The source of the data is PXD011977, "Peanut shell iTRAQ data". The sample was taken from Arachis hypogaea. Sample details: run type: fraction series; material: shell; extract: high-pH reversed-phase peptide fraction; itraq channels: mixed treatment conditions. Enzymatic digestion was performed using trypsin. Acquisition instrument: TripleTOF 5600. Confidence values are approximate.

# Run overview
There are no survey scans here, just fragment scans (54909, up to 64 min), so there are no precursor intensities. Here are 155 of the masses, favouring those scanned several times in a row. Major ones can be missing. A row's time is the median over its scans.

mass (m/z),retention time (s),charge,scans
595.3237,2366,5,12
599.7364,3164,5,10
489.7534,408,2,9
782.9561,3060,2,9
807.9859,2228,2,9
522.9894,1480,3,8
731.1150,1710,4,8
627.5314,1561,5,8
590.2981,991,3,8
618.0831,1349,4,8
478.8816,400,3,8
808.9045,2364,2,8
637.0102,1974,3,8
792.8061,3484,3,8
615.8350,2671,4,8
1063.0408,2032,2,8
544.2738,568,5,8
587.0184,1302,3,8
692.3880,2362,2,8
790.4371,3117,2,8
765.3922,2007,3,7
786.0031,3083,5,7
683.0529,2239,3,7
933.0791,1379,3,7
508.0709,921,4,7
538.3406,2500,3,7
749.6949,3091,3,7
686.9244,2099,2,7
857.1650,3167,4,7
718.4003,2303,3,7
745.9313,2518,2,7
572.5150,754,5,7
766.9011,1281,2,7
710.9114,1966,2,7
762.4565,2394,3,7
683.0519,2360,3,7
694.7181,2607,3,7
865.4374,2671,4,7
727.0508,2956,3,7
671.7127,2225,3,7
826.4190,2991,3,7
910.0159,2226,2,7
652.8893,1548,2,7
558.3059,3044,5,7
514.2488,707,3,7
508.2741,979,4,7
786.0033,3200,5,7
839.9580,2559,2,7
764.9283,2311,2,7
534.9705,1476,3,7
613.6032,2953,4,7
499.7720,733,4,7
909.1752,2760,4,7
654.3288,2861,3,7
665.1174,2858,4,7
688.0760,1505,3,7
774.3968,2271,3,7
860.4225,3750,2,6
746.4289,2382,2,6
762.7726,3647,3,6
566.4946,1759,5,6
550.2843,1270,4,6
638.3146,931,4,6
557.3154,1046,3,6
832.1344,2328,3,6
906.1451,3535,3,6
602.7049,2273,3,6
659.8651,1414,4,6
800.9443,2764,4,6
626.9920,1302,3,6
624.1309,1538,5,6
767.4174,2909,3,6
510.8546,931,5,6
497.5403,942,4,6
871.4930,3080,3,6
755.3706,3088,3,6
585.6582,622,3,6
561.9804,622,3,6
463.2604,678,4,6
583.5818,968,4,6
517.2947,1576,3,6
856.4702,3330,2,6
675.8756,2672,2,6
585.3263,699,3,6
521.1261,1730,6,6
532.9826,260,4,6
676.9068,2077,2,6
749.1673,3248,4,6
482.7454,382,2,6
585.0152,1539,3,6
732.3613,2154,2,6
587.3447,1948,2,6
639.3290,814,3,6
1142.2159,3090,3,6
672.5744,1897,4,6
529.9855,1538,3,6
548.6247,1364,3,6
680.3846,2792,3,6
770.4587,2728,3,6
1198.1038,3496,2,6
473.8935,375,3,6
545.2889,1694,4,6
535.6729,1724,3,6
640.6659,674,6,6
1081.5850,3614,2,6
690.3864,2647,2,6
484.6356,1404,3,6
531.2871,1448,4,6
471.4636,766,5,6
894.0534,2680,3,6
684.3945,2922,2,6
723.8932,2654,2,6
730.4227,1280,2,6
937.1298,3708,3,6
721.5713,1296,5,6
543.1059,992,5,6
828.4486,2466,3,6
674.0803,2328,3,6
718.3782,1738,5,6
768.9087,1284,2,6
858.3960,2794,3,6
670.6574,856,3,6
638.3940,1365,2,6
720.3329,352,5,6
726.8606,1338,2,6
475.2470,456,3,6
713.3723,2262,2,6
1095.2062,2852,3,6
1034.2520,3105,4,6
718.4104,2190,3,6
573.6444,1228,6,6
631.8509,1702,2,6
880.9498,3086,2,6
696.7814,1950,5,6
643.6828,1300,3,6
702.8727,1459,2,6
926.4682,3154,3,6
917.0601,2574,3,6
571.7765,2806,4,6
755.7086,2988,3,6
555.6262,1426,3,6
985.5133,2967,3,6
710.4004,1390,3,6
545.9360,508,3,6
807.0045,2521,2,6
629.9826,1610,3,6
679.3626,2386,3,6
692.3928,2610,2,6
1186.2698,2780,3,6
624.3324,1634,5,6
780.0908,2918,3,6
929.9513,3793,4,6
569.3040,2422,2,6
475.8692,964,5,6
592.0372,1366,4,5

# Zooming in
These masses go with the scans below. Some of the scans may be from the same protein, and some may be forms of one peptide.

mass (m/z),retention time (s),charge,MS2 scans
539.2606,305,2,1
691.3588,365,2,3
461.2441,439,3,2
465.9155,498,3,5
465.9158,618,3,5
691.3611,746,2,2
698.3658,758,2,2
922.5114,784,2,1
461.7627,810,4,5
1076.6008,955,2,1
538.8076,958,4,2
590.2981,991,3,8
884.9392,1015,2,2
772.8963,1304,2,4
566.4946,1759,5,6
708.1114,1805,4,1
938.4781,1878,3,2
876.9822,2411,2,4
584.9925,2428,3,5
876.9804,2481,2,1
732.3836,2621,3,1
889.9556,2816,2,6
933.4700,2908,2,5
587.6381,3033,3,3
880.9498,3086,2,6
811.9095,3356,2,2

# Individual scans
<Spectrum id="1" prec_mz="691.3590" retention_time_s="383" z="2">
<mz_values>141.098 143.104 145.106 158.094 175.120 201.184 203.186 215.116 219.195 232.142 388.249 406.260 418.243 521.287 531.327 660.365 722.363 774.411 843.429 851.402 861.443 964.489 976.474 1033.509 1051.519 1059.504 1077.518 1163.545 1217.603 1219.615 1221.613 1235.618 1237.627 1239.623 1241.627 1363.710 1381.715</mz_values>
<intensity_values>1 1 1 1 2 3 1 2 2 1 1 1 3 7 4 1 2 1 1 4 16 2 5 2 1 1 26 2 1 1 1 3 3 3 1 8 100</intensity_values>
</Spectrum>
Fragment annotation:
- 175.120: y_1
- 232.142: y_2
- 418.243: y_4
- 531.327: y_5
- 660.365: y_6
- 774.411: y_7
- 861.443: y_8
- 976.474: y_9
- 406.260: b_1
- 521.287: b_2
- 722.363: b_4
- 851.402: b_5
- 964.489: b_6
- 1051.519: b_7
- 158.094: y_1-NH3
- 215.116: y_2-NH3
- 843.429: y_8-H2O
- 1033.509: b_7-H2O
- 1381.715: precursor
Peptide: [iTRAQ8plex]-TDSNEISVGR
Certainty: 0.99
Protein: Lectin (Ahy_B09g098987, A0A444XSL0)

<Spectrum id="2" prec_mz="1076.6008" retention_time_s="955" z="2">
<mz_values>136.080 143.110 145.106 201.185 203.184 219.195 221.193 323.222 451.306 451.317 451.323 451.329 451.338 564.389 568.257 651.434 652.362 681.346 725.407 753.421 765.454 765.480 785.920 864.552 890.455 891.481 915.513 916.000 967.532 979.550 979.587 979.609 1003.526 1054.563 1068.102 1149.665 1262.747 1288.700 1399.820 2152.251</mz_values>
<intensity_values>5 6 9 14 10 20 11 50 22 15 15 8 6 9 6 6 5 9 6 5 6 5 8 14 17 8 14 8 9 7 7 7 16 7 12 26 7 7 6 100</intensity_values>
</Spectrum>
Fragment annotation:
- 451.317: y_1
- 651.434: y_3
- 765.480: y_4
- 864.552: y_5
- 979.587: y_6
- 1149.665: y_8
- 1262.747: y_9
- 1399.820: y_10
- 652.362: b_3
- 753.421: b_4
- 890.455: b_5
- 1288.700: b_9
- 785.920: b_12-H2O++
- 1068.102: precursor-NH3++
Peptide: [iTRAQ8plex]-PSYTHIGIDVNSIK[iTRAQ8plex]
Certainty: 0.99
Protein: Lectin (Ahy_B09g098987, A0A444XSL0)

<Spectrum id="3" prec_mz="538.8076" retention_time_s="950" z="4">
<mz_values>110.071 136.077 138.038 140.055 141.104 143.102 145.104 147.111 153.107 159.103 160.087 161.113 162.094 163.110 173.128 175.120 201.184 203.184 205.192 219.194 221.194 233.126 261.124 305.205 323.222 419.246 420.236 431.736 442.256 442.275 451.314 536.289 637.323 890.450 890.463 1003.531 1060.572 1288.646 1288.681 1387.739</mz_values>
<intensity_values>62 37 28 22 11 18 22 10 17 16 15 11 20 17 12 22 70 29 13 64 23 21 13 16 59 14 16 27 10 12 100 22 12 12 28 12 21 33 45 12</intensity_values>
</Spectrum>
The same neutral mass as scan 2, at another charge and at about the same time. Recurring here: scan 2's b_5, b_9 and y_1.
Fragment annotation:
- 451.314: y_1
- 890.463: b_5
- 1060.572: b_7
- 1288.681: b_9
- 1387.739: b_10
- 110.071: imm H
- 136.077: imm Y
Peptide: [iTRAQ8plex]-PSYTHIGIDVNSIK[iTRAQ8plex]
Certainty: 0.60
Protein: Lectin (Ahy_B09g098987, A0A444XSL0), if the peptide is right

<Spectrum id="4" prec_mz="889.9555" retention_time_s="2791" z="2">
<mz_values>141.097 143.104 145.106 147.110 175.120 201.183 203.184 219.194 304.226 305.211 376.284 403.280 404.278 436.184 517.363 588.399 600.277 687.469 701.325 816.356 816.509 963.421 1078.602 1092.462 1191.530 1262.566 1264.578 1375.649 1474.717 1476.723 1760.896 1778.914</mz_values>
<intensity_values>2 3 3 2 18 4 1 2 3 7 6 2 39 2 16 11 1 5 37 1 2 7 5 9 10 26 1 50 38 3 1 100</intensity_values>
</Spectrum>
Fragment annotation:
- 175.120: y_1
- 600.277: y_4
- 701.325: y_5
- 816.356: y_6
- 963.421: y_7
- 1092.462: y_8
- 1191.530: y_9
- 1262.566: y_10
- 1375.649: y_11
- 404.278: b_1
- 517.363: b_2
- 588.399: b_3
- 687.469: b_4
- 816.509: b_5
- 1078.602: b_7
- 436.184: y_3-NH3
- 376.284: a_1
- 1778.914: precursor
- 305.211: cleaved tag
Peptide: [iTRAQ8plex]-VIAVEFDTFYDR
Certainty: 0.99
Protein: Lectin (Ahy_B09g098987, A0A444XSL0)

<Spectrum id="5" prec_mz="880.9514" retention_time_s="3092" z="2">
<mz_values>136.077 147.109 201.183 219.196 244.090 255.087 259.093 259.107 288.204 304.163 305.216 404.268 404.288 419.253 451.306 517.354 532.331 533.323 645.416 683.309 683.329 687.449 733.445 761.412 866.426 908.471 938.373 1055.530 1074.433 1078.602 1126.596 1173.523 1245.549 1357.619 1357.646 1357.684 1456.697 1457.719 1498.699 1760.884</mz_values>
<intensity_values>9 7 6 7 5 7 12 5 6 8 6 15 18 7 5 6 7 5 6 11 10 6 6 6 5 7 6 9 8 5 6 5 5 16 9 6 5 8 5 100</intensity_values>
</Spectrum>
Fragment annotation:
- 683.309: y_5
- 1074.433: y_8
- 1173.523: y_9
- 1357.646: y_11
- 404.288: b_1
- 1078.602: b_7
- 136.077: imm Y
Peptide: [iTRAQ8plex]-VIAVEFDTFYD[Dehydrated]R
Certainty: 0.20
Other candidates: [iTRAQ8plex]-VIAVEFDT[Dehydrated]FYDR [0.15]
The fragments leave the site open.
Protein: Lectin (Ahy_B09g098987, A0A444XSL0), if the peptide is right

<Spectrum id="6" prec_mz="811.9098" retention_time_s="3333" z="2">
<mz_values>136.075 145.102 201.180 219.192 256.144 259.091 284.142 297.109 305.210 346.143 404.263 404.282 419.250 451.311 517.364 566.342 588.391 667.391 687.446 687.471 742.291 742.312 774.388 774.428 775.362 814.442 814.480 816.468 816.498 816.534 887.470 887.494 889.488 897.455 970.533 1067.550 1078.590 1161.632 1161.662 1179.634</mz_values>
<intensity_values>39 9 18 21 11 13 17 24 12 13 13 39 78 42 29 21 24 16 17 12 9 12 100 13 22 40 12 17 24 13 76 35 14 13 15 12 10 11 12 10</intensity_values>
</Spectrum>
Compared with scan 4, the neutral mass is about 156.09 Da lighter. Recurring here: scan 4's b_1, b_2, b_3, b_4, b_5 and b_7.
Fragment annotation:
- 297.109: y_2
- 404.282: b_1
- 517.364: b_2
- 588.391: b_3
- 687.471: b_4
- 816.498: b_5
- 1078.590: b_7
- 1179.634: b_8
- 1161.632: b_8-H2O
- 136.075: imm Y
- 305.210: cleaved tag
Peptide: [iTRAQ8plex]-VIAVEFDTFYD
Certainty: 0.99
Protein: Lectin (Ahy_B09g098987, A0A444XSL0)

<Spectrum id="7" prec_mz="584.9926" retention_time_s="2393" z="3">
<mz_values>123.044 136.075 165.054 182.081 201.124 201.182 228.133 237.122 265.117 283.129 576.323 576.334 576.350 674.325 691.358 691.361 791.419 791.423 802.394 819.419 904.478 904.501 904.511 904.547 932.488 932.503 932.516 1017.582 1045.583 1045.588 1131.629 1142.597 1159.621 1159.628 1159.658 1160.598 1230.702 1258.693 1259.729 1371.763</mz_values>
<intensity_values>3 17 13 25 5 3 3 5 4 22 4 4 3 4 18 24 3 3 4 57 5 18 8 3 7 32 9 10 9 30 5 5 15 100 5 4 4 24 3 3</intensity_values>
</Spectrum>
Fragment annotation:
- 182.081: y_1
- 283.129: y_2
- 576.334: b_2
- 691.361: b_3
- 819.419: b_4
- 932.516: b_5
- 1045.588: b_6
- 1159.628: b_7
- 1258.693: b_8
- 1371.763: b_9
- 265.117: y_2-H2O
- 1045.583: y_9-NH3
- 1160.598: y_10-NH3
- 674.325: b_3-NH3
- 802.394: b_4-NH3
- 1142.597: b_7-NH3
- 791.423: a_4
- 904.511: a_5
- 1131.629: a_7
- 1230.702: a_8
- 228.133: internal LN
- 136.075: imm Y
Peptide: [iTRAQ8plex]-RDDQILNVLVTY
Certainty: 0.99
Protein: Lectin (Ahy_B09g098987, A0A444XSL0)

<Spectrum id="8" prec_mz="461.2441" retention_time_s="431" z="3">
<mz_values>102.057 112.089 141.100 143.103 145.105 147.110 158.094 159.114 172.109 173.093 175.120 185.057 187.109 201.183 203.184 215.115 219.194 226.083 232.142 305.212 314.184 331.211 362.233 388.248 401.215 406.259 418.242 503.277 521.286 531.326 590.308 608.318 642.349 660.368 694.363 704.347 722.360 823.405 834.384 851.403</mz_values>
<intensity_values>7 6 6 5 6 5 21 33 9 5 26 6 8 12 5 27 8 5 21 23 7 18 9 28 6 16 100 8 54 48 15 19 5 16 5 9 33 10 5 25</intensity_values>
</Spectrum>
Same neutral mass as scan 1, at another charge. Shared peaks include scan 1's b_2, b_4, b_5, y_1, y_2, y_4, y_5 and y_6.
Fragment annotation:
- 175.120: y_1
- 232.142: y_2
- 331.211: y_3
- 418.242: y_4
- 531.326: y_5
- 660.368: y_6
- 406.259: b_1
- 521.286: b_2
- 608.318: b_3
- 722.360: b_4
- 851.403: b_5
- 158.094: y_1-NH3
- 215.115: y_2-NH3
- 314.184: y_3-NH3
- 401.215: y_4-NH3
- 642.349: y_6-H2O
- 503.277: b_2-H2O
- 590.308: b_3-H2O
- 704.347: b_4-H2O
- 834.384: b_5-NH3
- 694.363: a_4
- 823.405: a_5
- 159.114: internal SV-CO
- 187.109: internal SV
- 305.212: cleaved tag
Peptide: [iTRAQ8plex]-TDSNEISVGR
Certainty: 0.99
Protein: Lectin (Ahy_B09g098987, A0A444XSL0)

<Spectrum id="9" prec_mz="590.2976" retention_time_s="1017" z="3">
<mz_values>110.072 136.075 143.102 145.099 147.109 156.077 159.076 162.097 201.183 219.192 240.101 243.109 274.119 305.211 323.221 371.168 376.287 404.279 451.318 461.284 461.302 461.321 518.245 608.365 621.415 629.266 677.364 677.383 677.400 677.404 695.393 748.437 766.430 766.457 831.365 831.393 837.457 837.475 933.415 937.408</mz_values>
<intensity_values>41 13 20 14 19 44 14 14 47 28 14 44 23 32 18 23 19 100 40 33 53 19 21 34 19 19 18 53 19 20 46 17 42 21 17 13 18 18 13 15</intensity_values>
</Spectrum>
Fragment annotation:
- 156.077: y_1
- 243.109: y_2
- 371.168: y_3
- 518.245: y_4
- 831.365: y_7
- 404.279: b_1
- 461.302: b_2
- 608.365: b_3
- 695.393: b_4
- 766.430: b_5
- 837.475: b_6
- 629.266: y_5-NH3
- 677.400: b_4-H2O
- 748.437: b_5-H2O
- 376.287: a_1
- 159.076: internal SA
- 110.072: imm H
- 305.211: cleaved tag
Peptide: [iTRAQ8plex]-VGFSAATGQQFQSH
Certainty: 0.99
Protein: Lectin (Ahy_B09g098987, A0A444XSL0)

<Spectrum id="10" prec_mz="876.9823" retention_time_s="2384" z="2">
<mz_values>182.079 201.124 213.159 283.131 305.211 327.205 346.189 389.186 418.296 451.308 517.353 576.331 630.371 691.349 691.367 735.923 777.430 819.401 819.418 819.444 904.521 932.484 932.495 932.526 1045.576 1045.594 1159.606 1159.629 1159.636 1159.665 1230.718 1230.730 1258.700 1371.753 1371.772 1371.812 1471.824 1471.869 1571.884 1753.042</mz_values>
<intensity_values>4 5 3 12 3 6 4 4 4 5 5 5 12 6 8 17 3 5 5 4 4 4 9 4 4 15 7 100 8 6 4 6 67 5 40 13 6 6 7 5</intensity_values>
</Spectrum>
The same neutral mass as scan 7, at another charge and at about the same time. The peaks in common include that scan's b_3, b_4, b_6, b_7, b_8, b_9, y_1 and y_2.
Fragment annotation:
- 182.079: y_1
- 283.131: y_2
- 576.331: b_2
- 691.367: b_3
- 819.418: b_4
- 932.495: b_5
- 1045.594: b_6
- 1159.636: b_7
- 1258.700: b_8
- 1371.772: b_9
- 735.923: b_10++
- 1571.884: b_11
- 691.349: y_6-NH3
- 777.430: b_11-H2O++
- 213.159: internal VL
- 305.211: cleaved tag
Peptide: [iTRAQ8plex]-RDDQILNVLVTY
Certainty: 0.99
Protein: Lectin (Ahy_B09g098987, A0A444XSL0)

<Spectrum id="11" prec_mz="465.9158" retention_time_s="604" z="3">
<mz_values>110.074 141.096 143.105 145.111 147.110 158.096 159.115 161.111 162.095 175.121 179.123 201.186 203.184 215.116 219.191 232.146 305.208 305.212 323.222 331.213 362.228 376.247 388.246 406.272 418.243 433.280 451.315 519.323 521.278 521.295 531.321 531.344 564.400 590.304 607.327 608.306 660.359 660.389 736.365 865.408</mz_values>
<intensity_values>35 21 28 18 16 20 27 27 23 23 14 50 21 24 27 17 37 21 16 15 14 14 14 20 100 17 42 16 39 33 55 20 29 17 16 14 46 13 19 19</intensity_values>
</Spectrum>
Fragment annotation:
- 175.121: y_1
- 331.213: y_3
- 418.243: y_4
- 531.321: y_5
- 660.359: y_6
- 521.295: b_2
- 736.365: b_4
- 865.408: b_5
- 215.116: y_2-NH3
- 590.304: b_3-H2O
- 305.212: cleaved tag
Peptide: [iTRAQ8plex]-TDSQEISVGR
Certainty: 0.99
Protein: a variant or close relative of Lectin (Ahy_B09g098987, A0A444XSL0)

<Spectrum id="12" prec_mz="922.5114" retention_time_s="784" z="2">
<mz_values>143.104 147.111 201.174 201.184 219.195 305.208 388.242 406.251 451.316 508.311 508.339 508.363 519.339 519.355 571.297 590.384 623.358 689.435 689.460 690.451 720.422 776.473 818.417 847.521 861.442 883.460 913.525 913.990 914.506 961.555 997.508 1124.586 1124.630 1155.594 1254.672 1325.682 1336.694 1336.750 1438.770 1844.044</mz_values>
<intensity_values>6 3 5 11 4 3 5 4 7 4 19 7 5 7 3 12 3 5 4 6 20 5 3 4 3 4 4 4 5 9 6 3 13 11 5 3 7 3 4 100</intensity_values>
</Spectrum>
Fragment annotation:
- 451.316: y_1
- 508.339: y_2
- 623.358: y_3
- 720.422: y_4
- 997.508: y_6
- 1155.594: y_8
- 1254.672: y_9
- 1325.682: y_10
- 1438.770: y_11
- 406.251: b_1
- 519.339: b_2
- 590.384: b_3
- 689.460: b_4
- 776.473: b_5
- 847.521: b_6
- 961.555: b_7
- 1124.630: b_8
- 1336.694: b_10
- 913.525: precursor-H2O++
- 913.990: precursor-NH3++
- 305.208: cleaved tag
Peptide: [iTRAQ8plex]-TLAVSANYPDGK[iTRAQ8plex]
Certainty: 0.99
Protein: a variant or close relative of Lectin (Ahy_B09g098987, A0A444XSL0)

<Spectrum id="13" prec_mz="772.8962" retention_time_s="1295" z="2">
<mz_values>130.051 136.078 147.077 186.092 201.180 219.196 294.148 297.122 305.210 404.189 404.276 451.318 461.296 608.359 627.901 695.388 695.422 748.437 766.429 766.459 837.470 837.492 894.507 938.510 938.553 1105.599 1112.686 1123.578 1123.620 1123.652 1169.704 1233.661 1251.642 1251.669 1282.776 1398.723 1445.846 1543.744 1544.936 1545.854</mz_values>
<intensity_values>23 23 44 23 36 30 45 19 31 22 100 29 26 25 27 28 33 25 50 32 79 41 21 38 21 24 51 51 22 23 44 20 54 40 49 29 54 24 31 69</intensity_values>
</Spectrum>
Compared with scan 9, this peptide measures about 224.09 Da lighter. Shared peaks include that scan's b_1, b_2, b_3, b_4, b_5 and b_6. Moved by the same mass: that scan's y_3 to 147.077 (y_1 here), y_4 to 294.148 (y_2 here).
Fragment annotation:
- 147.077: y_1
- 294.148: y_2
- 404.276: b_1
- 461.296: b_2
- 608.359: b_3
- 695.388: b_4
- 766.429: b_5
- 837.470: b_6
- 938.510: b_7
- 1123.620: b_9
- 1251.669: b_10
- 1398.723: b_11
- 130.051: y_1-NH3
- 404.189: y_3-H2O
- 748.437: b_5-H2O
- 1105.599: b_9-H2O
- 1233.661: b_10-H2O
- 305.210: cleaved tag
Peptide: [iTRAQ8plex]-VGFSAATGQQFQ
Certainty: 0.99
Protein: Lectin (Ahy_B09g098987, A0A444XSL0)

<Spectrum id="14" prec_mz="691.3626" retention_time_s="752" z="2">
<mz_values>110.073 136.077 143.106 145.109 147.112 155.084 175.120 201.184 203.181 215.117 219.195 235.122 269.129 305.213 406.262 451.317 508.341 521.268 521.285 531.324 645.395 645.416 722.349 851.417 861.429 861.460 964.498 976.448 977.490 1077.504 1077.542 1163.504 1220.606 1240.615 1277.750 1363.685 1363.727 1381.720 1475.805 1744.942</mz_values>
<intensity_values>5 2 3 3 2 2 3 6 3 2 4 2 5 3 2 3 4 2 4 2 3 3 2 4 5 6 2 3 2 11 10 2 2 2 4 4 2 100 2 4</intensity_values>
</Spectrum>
Same neutral mass as scan 8, at another charge, but 5 min later. Shared peaks include scan 8's b_1, b_2, b_4, b_5, y_1 and y_5.
Fragment annotation:
- 175.120: y_1
- 531.324: y_5
- 861.429: y_8
- 406.262: b_1
- 521.285: b_2
- 722.349: b_4
- 851.417: b_5
- 964.498: b_6
- 215.117: y_2-NH3
- 1381.720: precursor
- 305.213: cleaved tag
Peptide: [iTRAQ8plex]-TDSNEISVGR
Certainty: 0.90
Protein: Lectin (Ahy_B09g098987, A0A444XSL0)

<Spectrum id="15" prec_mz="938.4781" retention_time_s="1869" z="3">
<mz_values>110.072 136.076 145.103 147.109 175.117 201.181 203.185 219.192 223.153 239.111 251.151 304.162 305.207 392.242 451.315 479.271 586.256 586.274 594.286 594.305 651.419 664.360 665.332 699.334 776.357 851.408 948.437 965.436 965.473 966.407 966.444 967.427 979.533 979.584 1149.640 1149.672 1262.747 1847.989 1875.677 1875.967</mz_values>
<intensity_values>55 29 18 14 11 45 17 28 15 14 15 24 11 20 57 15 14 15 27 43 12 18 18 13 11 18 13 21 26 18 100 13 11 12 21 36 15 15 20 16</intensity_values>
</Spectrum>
Compared with scan 2, the neutral mass is about 661.23 Da heavier. Recurring here: that scan's y_1, y_3, y_6, y_8 and y_9.
Fragment annotation:
- 451.315: y_1
- 651.419: y_3
- 979.584: y_6
- 1149.672: y_8
- 1262.747: y_9
- 1847.989: y_14
- 392.242: b_1
- 479.271: b_2
- 594.305: b_3
- 665.332: b_4
- 851.408: b_5
- 966.444: b_6
- 776.357: b_11++
- 948.437: b_6-H2O
- 223.153: internal HI-CO
- 239.111: internal TH
- 251.151: internal HI
- 586.256: internal PSYTH
- 110.072: imm H
- 136.076: imm Y
Peptide: [iTRAQ8plex]-SSN[Deamidated]AWDPSYTHIGIDVNSIK[iTRAQ8plex]
Certainty: 0.98
Protein: Lectin (Ahy_B09g098987, A0A444XSL0)

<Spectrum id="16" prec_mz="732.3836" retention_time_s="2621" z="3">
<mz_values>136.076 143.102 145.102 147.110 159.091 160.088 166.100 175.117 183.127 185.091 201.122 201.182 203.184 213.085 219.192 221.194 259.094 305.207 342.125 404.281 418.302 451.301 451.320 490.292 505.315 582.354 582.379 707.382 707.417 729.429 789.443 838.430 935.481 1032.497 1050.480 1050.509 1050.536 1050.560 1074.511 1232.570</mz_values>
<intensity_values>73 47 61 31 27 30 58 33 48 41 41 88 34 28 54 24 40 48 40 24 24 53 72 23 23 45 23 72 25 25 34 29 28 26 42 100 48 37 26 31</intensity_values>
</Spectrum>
Fragment annotation:
- 451.320: y_1
- 582.354: y_2
- 729.429: y_3
- 707.382: b_4
- 935.481: b_6
- 1050.536: b_7
- 1032.497: b_7-H2O
Peptide: [iTRAQ8plex]-SLSDIDDLTTTFMK[iTRAQ8plex]
Certainty: 0.90
Protein: mRNA decay factor PAT1 domain-containing protein (Ahy_B08g091429, A0A444Y241)

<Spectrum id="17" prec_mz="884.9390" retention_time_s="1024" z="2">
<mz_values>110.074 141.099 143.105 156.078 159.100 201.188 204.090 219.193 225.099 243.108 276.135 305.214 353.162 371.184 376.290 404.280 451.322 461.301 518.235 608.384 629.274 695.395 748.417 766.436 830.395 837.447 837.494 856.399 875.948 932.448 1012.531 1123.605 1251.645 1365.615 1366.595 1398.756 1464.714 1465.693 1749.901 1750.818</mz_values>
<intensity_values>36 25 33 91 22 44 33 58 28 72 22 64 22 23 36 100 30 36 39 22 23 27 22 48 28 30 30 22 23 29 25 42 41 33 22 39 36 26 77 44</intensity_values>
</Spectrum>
The same neutral mass as scan 9, at another charge and at about the same time. The peaks in common include that scan's b_1, b_2, b_4, b_5, y_1, y_2 and y_4.
Fragment annotation:
- 156.078: y_1
- 243.108: y_2
- 518.235: y_4
- 1365.615: y_13
- 404.280: b_1
- 461.301: b_2
- 695.395: b_4
- 766.436: b_5
- 1123.605: b_9
- 1251.645: b_10
- 225.099: y_2-H2O
- 353.162: y_3-H2O
- 629.274: y_5-NH3
- 748.417: b_5-H2O
- 376.290: a_1
- 875.948: precursor-H2O++
- 276.135: internal QF
- 110.074: imm H
- 305.214: cleaved tag
Peptide: [iTRAQ8plex]-VGFSAATGQQFQSH
Certainty: 0.99
Protein: Lectin (Ahy_B09g098987, A0A444XSL0)

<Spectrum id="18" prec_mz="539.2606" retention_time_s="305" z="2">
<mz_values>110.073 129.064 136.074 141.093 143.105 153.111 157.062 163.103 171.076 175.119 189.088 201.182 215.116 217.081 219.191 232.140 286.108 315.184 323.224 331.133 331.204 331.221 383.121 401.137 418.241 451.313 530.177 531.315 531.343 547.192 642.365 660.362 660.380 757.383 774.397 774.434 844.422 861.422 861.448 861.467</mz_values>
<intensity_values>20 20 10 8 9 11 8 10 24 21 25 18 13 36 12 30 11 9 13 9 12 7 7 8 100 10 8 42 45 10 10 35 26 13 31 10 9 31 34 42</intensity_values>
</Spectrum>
Relative to scan 1, the neutral mass is about 304.20 Da lighter. The peaks in common include that scan's y_1, y_2, y_4, y_5, y_6, y_7 and y_8. Moved by the same mass: scan 1's b_5 to 547.192.
Fragment annotation:
- 175.119: y_1
- 232.140: y_2
- 331.204: y_3
- 418.241: y_4
- 531.315: y_5
- 660.362: y_6
- 774.397: y_7
- 861.448: y_8
- 217.081: b_2
- 547.192: b_5
- 215.116: y_2-NH3
- 642.365: y_6-H2O
- 757.383: y_7-NH3
- 844.422: y_8-NH3
- 286.108: b_3-H2O
- 401.137: b_4-NH3
- 530.177: b_5-NH3
- 189.088: a_2
Peptide: TDSNEISVGR
Certainty: 0.99
Protein: Lectin (Ahy_B09g098987, A0A444XSL0)

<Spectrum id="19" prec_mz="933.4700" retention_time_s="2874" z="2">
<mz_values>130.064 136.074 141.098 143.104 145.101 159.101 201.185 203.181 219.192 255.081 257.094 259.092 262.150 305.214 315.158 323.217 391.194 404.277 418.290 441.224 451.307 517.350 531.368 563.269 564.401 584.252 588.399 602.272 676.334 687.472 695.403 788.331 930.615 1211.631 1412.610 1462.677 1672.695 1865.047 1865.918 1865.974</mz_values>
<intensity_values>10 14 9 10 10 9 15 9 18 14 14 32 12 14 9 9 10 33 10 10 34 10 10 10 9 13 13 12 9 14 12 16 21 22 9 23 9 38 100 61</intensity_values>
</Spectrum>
Compared with scan 4, this peptide measures about 87.03 Da heavier. Recurring here: that scan's b_1, b_3 and b_4. Shifted by that mass: that scan's y_1 to 262.150 (y_2 here), y_11 to 1462.677 (y_12 here).
Fragment annotation:
- 262.150: y_2
- 1462.677: y_12
- 404.277: b_1
- 588.399: b_3
- 687.472: b_4
- 136.074: imm Y
Peptide: [iTRAQ8plex]-VIAVEFDTFYDRS
Certainty: 0.70
Protein: Lectin (Ahy_B09g098987, A0A444XSL0), if the peptide is right

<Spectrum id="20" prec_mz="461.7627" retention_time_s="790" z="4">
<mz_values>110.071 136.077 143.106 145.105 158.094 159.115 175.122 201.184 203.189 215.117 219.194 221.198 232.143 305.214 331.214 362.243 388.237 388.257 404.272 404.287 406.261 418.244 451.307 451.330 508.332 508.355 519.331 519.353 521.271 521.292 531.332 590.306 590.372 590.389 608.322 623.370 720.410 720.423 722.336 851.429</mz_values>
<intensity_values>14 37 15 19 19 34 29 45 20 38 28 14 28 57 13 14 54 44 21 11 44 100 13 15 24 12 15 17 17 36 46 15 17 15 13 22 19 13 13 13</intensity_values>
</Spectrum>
Same neutral mass as scan 12, in a different charge state and at about the same time. Shared peaks include that scan's b_1, b_3, y_2, y_3 and y_4.
Fragment annotation:
- 508.332: y_2
- 623.370: y_3
- 720.423: y_4
- 406.261: b_1
- 519.353: b_2
- 590.389: b_3
- 136.077: imm Y
- 305.214: cleaved tag
Peptide: [iTRAQ8plex]-TLAVSANYPDGK[iTRAQ8plex]
Certainty: 0.99
Protein: a variant or close relative of Lectin (Ahy_B09g098987, A0A444XSL0)

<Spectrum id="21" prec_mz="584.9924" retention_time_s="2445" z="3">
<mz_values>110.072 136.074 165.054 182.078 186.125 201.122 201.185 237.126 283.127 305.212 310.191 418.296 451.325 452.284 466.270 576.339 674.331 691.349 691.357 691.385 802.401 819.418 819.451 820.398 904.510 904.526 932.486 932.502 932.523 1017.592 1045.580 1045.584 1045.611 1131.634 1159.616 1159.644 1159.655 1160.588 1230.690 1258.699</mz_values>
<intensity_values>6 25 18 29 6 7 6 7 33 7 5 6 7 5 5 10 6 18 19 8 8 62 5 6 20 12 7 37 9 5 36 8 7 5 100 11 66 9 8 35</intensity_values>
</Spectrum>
Same precursor as scan 7. Recurring here: scan 7's b_3, b_4, b_5, b_6, b_7, b_8, y_1 and y_2.
Fragment annotation:
- 182.078: y_1
- 283.127: y_2
- 576.339: b_2
- 691.357: b_3
- 819.418: b_4
- 932.502: b_5
- 1045.584: b_6
- 1159.644: b_7
- 1258.699: b_8
- 1160.588: y_10-NH3
- 674.331: b_3-NH3
- 802.401: b_4-NH3
- 904.510: a_5
- 1017.592: a_6
- 1131.634: a_7
- 201.122: internal VT
- 136.074: imm Y
- 305.212: cleaved tag
Peptide: [iTRAQ8plex]-RDDQILNVLVTY
Certainty: 0.99
Protein: Lectin (Ahy_B09g098987, A0A444XSL0)

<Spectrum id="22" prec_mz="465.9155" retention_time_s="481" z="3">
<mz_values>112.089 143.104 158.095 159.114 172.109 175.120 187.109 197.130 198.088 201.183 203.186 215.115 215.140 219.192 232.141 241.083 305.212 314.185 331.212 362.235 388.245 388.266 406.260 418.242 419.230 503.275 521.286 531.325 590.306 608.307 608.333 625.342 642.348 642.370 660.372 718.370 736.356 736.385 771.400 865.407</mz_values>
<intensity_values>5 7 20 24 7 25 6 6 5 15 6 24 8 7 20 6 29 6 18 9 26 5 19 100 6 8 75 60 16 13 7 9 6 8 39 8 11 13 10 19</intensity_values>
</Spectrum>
The same precursor as scan 11, but 2 min earlier. Shared peaks include scan 11's b_2, b_5, y_1, y_3, y_4, y_5 and y_6.
Fragment annotation:
- 175.120: y_1
- 232.141: y_2
- 331.212: y_3
- 418.242: y_4
- 531.325: y_5
- 660.372: y_6
- 406.260: b_1
- 521.286: b_2
- 608.307: b_3
- 736.385: b_4
- 865.407: b_5
- 158.095: y_1-NH3
- 215.115: y_2-NH3
- 314.185: y_3-NH3
- 642.348: y_6-H2O
- 771.400: y_7-NH3
- 503.275: b_2-H2O
- 590.306: b_3-H2O
- 718.370: b_4-H2O
- 159.114: internal SV-CO
- 187.109: internal SV
- 112.089: imm R-NH3
- 305.212: cleaved tag
Peptide: [iTRAQ8plex]-TDSQEISVGR
Certainty: 0.99
Protein: a variant or close relative of Lectin (Ahy_B09g098987, A0A444XSL0)

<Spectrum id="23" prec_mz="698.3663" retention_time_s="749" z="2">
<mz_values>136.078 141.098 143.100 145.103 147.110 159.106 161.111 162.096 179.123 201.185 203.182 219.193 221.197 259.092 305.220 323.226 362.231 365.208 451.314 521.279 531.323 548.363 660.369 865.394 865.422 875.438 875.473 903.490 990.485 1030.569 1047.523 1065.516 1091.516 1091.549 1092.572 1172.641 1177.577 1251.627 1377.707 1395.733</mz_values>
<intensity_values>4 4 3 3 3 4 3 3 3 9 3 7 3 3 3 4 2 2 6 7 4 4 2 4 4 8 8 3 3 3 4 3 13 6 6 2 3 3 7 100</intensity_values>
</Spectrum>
The same neutral mass as scan 22, at another charge, but 4 min later. Shared peaks include scan 22's b_2, b_5, y_5 and y_6.
Fragment annotation:
- 531.323: y_5
- 660.369: y_6
- 875.473: y_8
- 990.485: y_9
- 521.279: b_2
- 865.422: b_5
- 1047.523: b_7-H2O
- 1395.733: precursor
Peptide: [iTRAQ8plex]-TDSQEISVGR
Certainty: 0.90
Protein: a variant or close relative of Lectin (Ahy_B09g098987, A0A444XSL0)

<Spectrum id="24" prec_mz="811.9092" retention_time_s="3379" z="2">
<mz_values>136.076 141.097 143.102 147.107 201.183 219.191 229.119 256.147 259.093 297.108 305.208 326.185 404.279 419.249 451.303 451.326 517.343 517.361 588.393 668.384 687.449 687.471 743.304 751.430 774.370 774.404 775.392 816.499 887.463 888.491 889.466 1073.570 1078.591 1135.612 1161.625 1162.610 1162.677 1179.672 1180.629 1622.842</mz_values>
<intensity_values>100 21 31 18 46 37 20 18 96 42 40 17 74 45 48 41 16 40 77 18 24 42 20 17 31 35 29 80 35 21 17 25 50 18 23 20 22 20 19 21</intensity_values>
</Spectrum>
The same precursor as scan 6. Shared peaks include scan 6's b_1, b_2, b_3, b_4, b_5, b_7 and y_2.
Fragment annotation:
- 297.108: y_2
- 404.279: b_1
- 517.361: b_2
- 588.393: b_3
- 687.471: b_4
- 816.499: b_5
- 1078.591: b_7
- 1179.672: b_8
- 1161.625: b_8-H2O
- 136.076: imm Y
- 305.208: cleaved tag
Peptide: [iTRAQ8plex]-VIAVEFDTFYD
Certainty: 0.99
Protein: Lectin (Ahy_B09g098987, A0A444XSL0)

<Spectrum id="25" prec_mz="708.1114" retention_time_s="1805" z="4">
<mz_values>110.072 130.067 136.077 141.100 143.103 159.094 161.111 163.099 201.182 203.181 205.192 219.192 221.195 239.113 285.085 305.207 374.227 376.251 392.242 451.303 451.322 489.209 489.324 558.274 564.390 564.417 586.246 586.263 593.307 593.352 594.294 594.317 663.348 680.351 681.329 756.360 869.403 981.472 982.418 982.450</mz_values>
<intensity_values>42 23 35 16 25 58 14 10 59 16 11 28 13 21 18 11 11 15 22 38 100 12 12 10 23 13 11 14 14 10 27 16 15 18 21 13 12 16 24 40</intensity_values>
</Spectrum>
Fragment annotation:
- 451.322: y_1
- 392.242: b_1
- 594.294: b_3
- 681.329: b_4
- 982.450: b_6
- 869.403: b_13++
- 489.209: internal SYTH
- 586.263: internal PSYTH
- 110.072: imm H
- 136.077: imm Y
- 159.094: imm W
Peptide: [iTRAQ8plex]-SSN[Deamidated]SWDPSYTHIGIDVNSIK[iTRAQ8plex]
Certainty: 0.70
Protein: a variant or close relative of Lectin (Ahy_B09g098987, A0A444XSL0), if the peptide is right

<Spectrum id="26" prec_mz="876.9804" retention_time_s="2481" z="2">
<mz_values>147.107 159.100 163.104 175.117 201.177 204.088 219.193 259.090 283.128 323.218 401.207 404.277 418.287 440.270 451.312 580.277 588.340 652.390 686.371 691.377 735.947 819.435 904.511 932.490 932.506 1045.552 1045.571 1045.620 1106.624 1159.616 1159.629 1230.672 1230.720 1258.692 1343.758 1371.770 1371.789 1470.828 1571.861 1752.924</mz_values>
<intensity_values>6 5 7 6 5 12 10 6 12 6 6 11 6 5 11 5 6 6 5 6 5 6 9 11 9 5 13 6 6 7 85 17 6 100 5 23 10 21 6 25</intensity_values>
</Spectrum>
Same precursor as scan 10, but 2 min later. Recurring here: that scan's b_3, b_4, b_5, b_7, b_8, b_9 and y_2.
Fragment annotation:
- 283.128: y_2
- 691.377: b_3
- 819.435: b_4
- 932.506: b_5
- 1159.629: b_7
- 1258.692: b_8
- 1371.789: b_9
- 735.947: b_10++
- 904.511: a_5
Peptide: [iTRAQ8plex]-RDDQILNVLVTY
Certainty: 0.95
Protein: Lectin (Ahy_B09g098987, A0A444XSL0)

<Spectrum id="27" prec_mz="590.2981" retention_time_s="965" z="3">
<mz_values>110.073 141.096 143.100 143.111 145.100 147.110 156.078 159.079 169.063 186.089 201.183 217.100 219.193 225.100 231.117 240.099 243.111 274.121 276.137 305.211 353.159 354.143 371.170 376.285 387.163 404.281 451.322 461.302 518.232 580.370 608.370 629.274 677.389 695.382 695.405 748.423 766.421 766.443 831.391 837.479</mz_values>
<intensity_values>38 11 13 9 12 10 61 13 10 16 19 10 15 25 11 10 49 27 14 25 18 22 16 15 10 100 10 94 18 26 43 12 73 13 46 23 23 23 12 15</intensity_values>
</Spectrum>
Same precursor as scan 9. Recurring here: scan 9's b_3, b_4, b_5, b_6, y_1, y_2, y_3 and y_4.
Fragment annotation:
- 156.078: y_1
- 243.111: y_2
- 371.170: y_3
- 186.089: y_3++
- 518.232: y_4
- 831.391: y_7
- 404.281: b_1
- 461.302: b_2
- 608.370: b_3
- 695.405: b_4
- 766.443: b_5
- 837.479: b_6
- 225.100: y_2-H2O
- 353.159: y_3-H2O
- 354.143: y_3-NH3
- 629.274: y_5-NH3
- 677.389: b_4-H2O
- 748.423: b_5-H2O
- 376.285: a_1
- 580.370: a_3
- 159.079: internal SA
- 276.137: internal QF
- 110.073: imm H
Peptide: [iTRAQ8plex]-VGFSAATGQQFQSH
Certainty: 0.99
Protein: Lectin (Ahy_B09g098987, A0A444XSL0)

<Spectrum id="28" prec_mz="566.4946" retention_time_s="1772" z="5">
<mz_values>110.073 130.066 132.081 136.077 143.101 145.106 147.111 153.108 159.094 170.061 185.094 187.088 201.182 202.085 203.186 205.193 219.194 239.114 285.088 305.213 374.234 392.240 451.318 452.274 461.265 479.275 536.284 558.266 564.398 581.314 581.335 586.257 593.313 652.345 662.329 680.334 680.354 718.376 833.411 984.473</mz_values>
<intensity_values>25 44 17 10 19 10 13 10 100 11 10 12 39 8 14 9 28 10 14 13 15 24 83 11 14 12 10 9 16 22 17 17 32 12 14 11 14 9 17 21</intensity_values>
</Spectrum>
Fragment annotation:
- 451.318: y_1
- 564.398: y_2
- 392.240: b_1
- 479.275: b_2
- 593.313: b_3
- 680.354: b_4
- 374.234: y_4-H2O++
- 461.265: b_2-H2O
- 662.329: b_4-H2O
- 239.114: internal TH
- 586.257: internal PSYTH
- 110.073: imm H
- 136.077: imm Y
- 159.094: imm W
- 305.213: cleaved tag
Peptide: [iTRAQ8plex]-SSNSWDPSYTHIGIDVNSIK[iTRAQ8plex]
Certainty: 0.90
Protein: a variant or close relative of Lectin (Ahy_B09g098987, A0A444XSL0)

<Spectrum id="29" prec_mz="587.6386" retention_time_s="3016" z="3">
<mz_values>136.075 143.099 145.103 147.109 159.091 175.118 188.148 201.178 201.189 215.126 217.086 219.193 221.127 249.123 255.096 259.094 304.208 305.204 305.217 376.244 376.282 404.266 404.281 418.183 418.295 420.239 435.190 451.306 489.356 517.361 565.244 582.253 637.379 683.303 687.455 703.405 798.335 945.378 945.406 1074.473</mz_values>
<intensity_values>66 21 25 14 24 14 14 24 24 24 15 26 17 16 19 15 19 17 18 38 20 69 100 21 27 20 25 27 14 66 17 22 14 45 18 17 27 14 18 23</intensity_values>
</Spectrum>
Relative to scan 4, this peptide measures about 18.00 Da lighter. The peaks in common include that scan's b_1, b_2, b_4 and y_1. Shifted by that mass: scan 4's y_6 to 798.335, y_7 to 945.406.
Fragment annotation:
- 175.118: y_1
- 435.190: y_3
- 582.253: y_4
- 683.303: y_5
- 798.335: y_6
- 945.406: y_7
- 404.281: b_1
- 517.361: b_2
- 687.455: b_4
- 565.244: y_4-NH3
- 376.282: a_1
- 136.075: imm Y
Peptide: [iTRAQ8plex]-VIAVEFDTFYD[Dehydrated]R
Certainty: 0.85
Protein: Lectin (Ahy_B09g098987, A0A444XSL0)

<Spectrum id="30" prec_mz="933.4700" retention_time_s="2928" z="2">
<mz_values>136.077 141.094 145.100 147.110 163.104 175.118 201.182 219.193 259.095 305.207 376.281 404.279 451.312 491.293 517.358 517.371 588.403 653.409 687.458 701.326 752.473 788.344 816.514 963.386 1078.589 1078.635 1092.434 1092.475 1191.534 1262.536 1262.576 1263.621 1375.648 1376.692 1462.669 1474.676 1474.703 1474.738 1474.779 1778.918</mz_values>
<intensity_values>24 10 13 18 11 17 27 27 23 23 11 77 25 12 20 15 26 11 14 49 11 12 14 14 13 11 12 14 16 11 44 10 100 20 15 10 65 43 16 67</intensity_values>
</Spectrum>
Against scan 4, the neutral mass is about 87.03 Da heavier. Shared peaks include that scan's b_1, b_2, b_3, b_4, b_5 and b_7. Moved by the same mass: that scan's y_5 to 788.344 (y_6 here), y_11 to 1462.669 (y_12 here).
Fragment annotation:
- 788.344: y_6
- 1462.669: y_12
- 404.279: b_1
- 517.371: b_2
- 588.403: b_3
- 687.458: b_4
- 816.514: b_5
- 1078.589: b_7
- 376.281: a_1
- 136.077: imm Y
Peptide: [iTRAQ8plex]-VIAVEFDTFYDRS
Certainty: 0.99
Protein: Lectin (Ahy_B09g098987, A0A444XSL0)

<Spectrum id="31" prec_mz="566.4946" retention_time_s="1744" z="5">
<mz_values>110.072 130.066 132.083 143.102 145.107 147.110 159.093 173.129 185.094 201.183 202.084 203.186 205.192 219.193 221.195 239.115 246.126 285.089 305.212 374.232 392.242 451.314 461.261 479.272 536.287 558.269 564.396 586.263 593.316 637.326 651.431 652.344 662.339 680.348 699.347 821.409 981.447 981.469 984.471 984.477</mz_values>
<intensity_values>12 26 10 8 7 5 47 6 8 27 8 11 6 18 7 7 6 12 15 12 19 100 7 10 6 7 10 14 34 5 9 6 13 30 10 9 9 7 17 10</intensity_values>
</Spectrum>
The same precursor as scan 28 and at about the same time. Shared peaks include that scan's b_1, b_2, b_3, b_4, y_1 and y_2.
Fragment annotation:
- 451.314: y_1
- 564.396: y_2
- 651.431: y_3
- 392.242: b_1
- 479.272: b_2
- 593.316: b_3
- 680.348: b_4
- 981.447: b_6
- 374.232: y_4-H2O++
- 461.261: b_2-H2O
- 662.339: b_4-H2O
- 110.072: imm H
- 159.093: imm W
- 305.212: cleaved tag
Peptide: [iTRAQ8plex]-SSNSWDPSYTHIGIDVNSIK[iTRAQ8plex]
Certainty: 0.90
Protein: a variant or close relative of Lectin (Ahy_B09g098987, A0A444XSL0)

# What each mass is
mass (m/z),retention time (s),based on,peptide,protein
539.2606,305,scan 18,TDSNEISVGR,Lectin (A0A444XSL0)
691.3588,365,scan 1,[iTRAQ8plex]-TDSNEISVGR,Lectin (A0A444XSL0)
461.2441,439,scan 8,[iTRAQ8plex]-TDSNEISVGR,Lectin (A0A444XSL0)
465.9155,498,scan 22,[iTRAQ8plex]-TDSQEISVGR,a variant or close relative of Lectin (A0A444XSL0)
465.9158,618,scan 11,[iTRAQ8plex]-TDSQEISVGR,a variant or close relative of Lectin (A0A444XSL0)
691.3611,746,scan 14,[iTRAQ8plex]-TDSNEISVGR,Lectin (A0A444XSL0)
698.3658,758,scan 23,[iTRAQ8plex]-TDSQEISVGR,a variant or close relative of Lectin (A0A444XSL0)
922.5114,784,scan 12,[iTRAQ8plex]-TLAVSANYPDGK[iTRAQ8plex],a variant or close relative of Lectin (A0A444XSL0)
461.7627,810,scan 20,[iTRAQ8plex]-TLAVSANYPDGK[iTRAQ8plex],a variant or close relative of Lectin (A0A444XSL0)
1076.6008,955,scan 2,[iTRAQ8plex]-PSYTHIGIDVNSIK[iTRAQ8plex],Lectin (A0A444XSL0)
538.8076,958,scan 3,[iTRAQ8plex]-PSYTHIGIDVNSIK[iTRAQ8plex] (uncertain),"Lectin (A0A444XSL0), if the peptide is right"
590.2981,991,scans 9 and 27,[iTRAQ8plex]-VGFSAATGQQFQSH,Lectin (A0A444XSL0)
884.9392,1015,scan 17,[iTRAQ8plex]-VGFSAATGQQFQSH,Lectin (A0A444XSL0)
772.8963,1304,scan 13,[iTRAQ8plex]-VGFSAATGQQFQ,Lectin (A0A444XSL0)
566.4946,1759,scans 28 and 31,[iTRAQ8plex]-SSNSWDPSYTHIGIDVNSIK[iTRAQ8plex],a variant or close relative of Lectin (A0A444XSL0)
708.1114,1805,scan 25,[iTRAQ8plex]-SSN[Deamidated]SWDPSYTHIGIDVNSIK[iTRAQ8plex] (uncertain),"a variant or close relative of Lectin (A0A444XSL0), if the peptide is right"
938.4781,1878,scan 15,[iTRAQ8plex]-SSN[Deamidated]AWDPSYTHIGIDVNSIK[iTRAQ8plex],Lectin (A0A444XSL0)
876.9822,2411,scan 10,[iTRAQ8plex]-RDDQILNVLVTY,Lectin (A0A444XSL0)
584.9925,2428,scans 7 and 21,[iTRAQ8plex]-RDDQILNVLVTY,Lectin (A0A444XSL0)
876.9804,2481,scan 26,[iTRAQ8plex]-RDDQILNVLVTY,Lectin (A0A444XSL0)
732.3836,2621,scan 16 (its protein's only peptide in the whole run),[iTRAQ8plex]-SLSDIDDLTTTFMK[iTRAQ8plex],mRNA decay factor PAT1 domain-containing protein (A0A444Y241) (rests on one peptide)
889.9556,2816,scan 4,[iTRAQ8plex]-VIAVEFDTFYDR,Lectin (A0A444XSL0)
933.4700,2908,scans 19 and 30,[iTRAQ8plex]-VIAVEFDTFYDRS,Lectin (A0A444XSL0)
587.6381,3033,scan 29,[iTRAQ8plex]-VIAVEFDTFYD[Dehydrated]R,Lectin (A0A444XSL0)
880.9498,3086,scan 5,[iTRAQ8plex]-VIAVEFDTFYD[Dehydrated]R (only a guess),"Lectin (A0A444XSL0), if the peptide is right"
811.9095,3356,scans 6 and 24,[iTRAQ8plex]-VIAVEFDTFYD,Lectin (A0A444XSL0)

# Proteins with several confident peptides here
- Scans 1, 2, 4, 6, 7, 8, 9, 10, 11, 12, 13, 14, 15, 17, 18, 20, 21, 22, 23, 24, 26, 27, 28, 29, 30 and 31: 12 peptides of Lectin (Ahy_B09g098987, A0A444XSL0) or of its close relatives. Scans 3, 5, 19 and 25 may belong here too.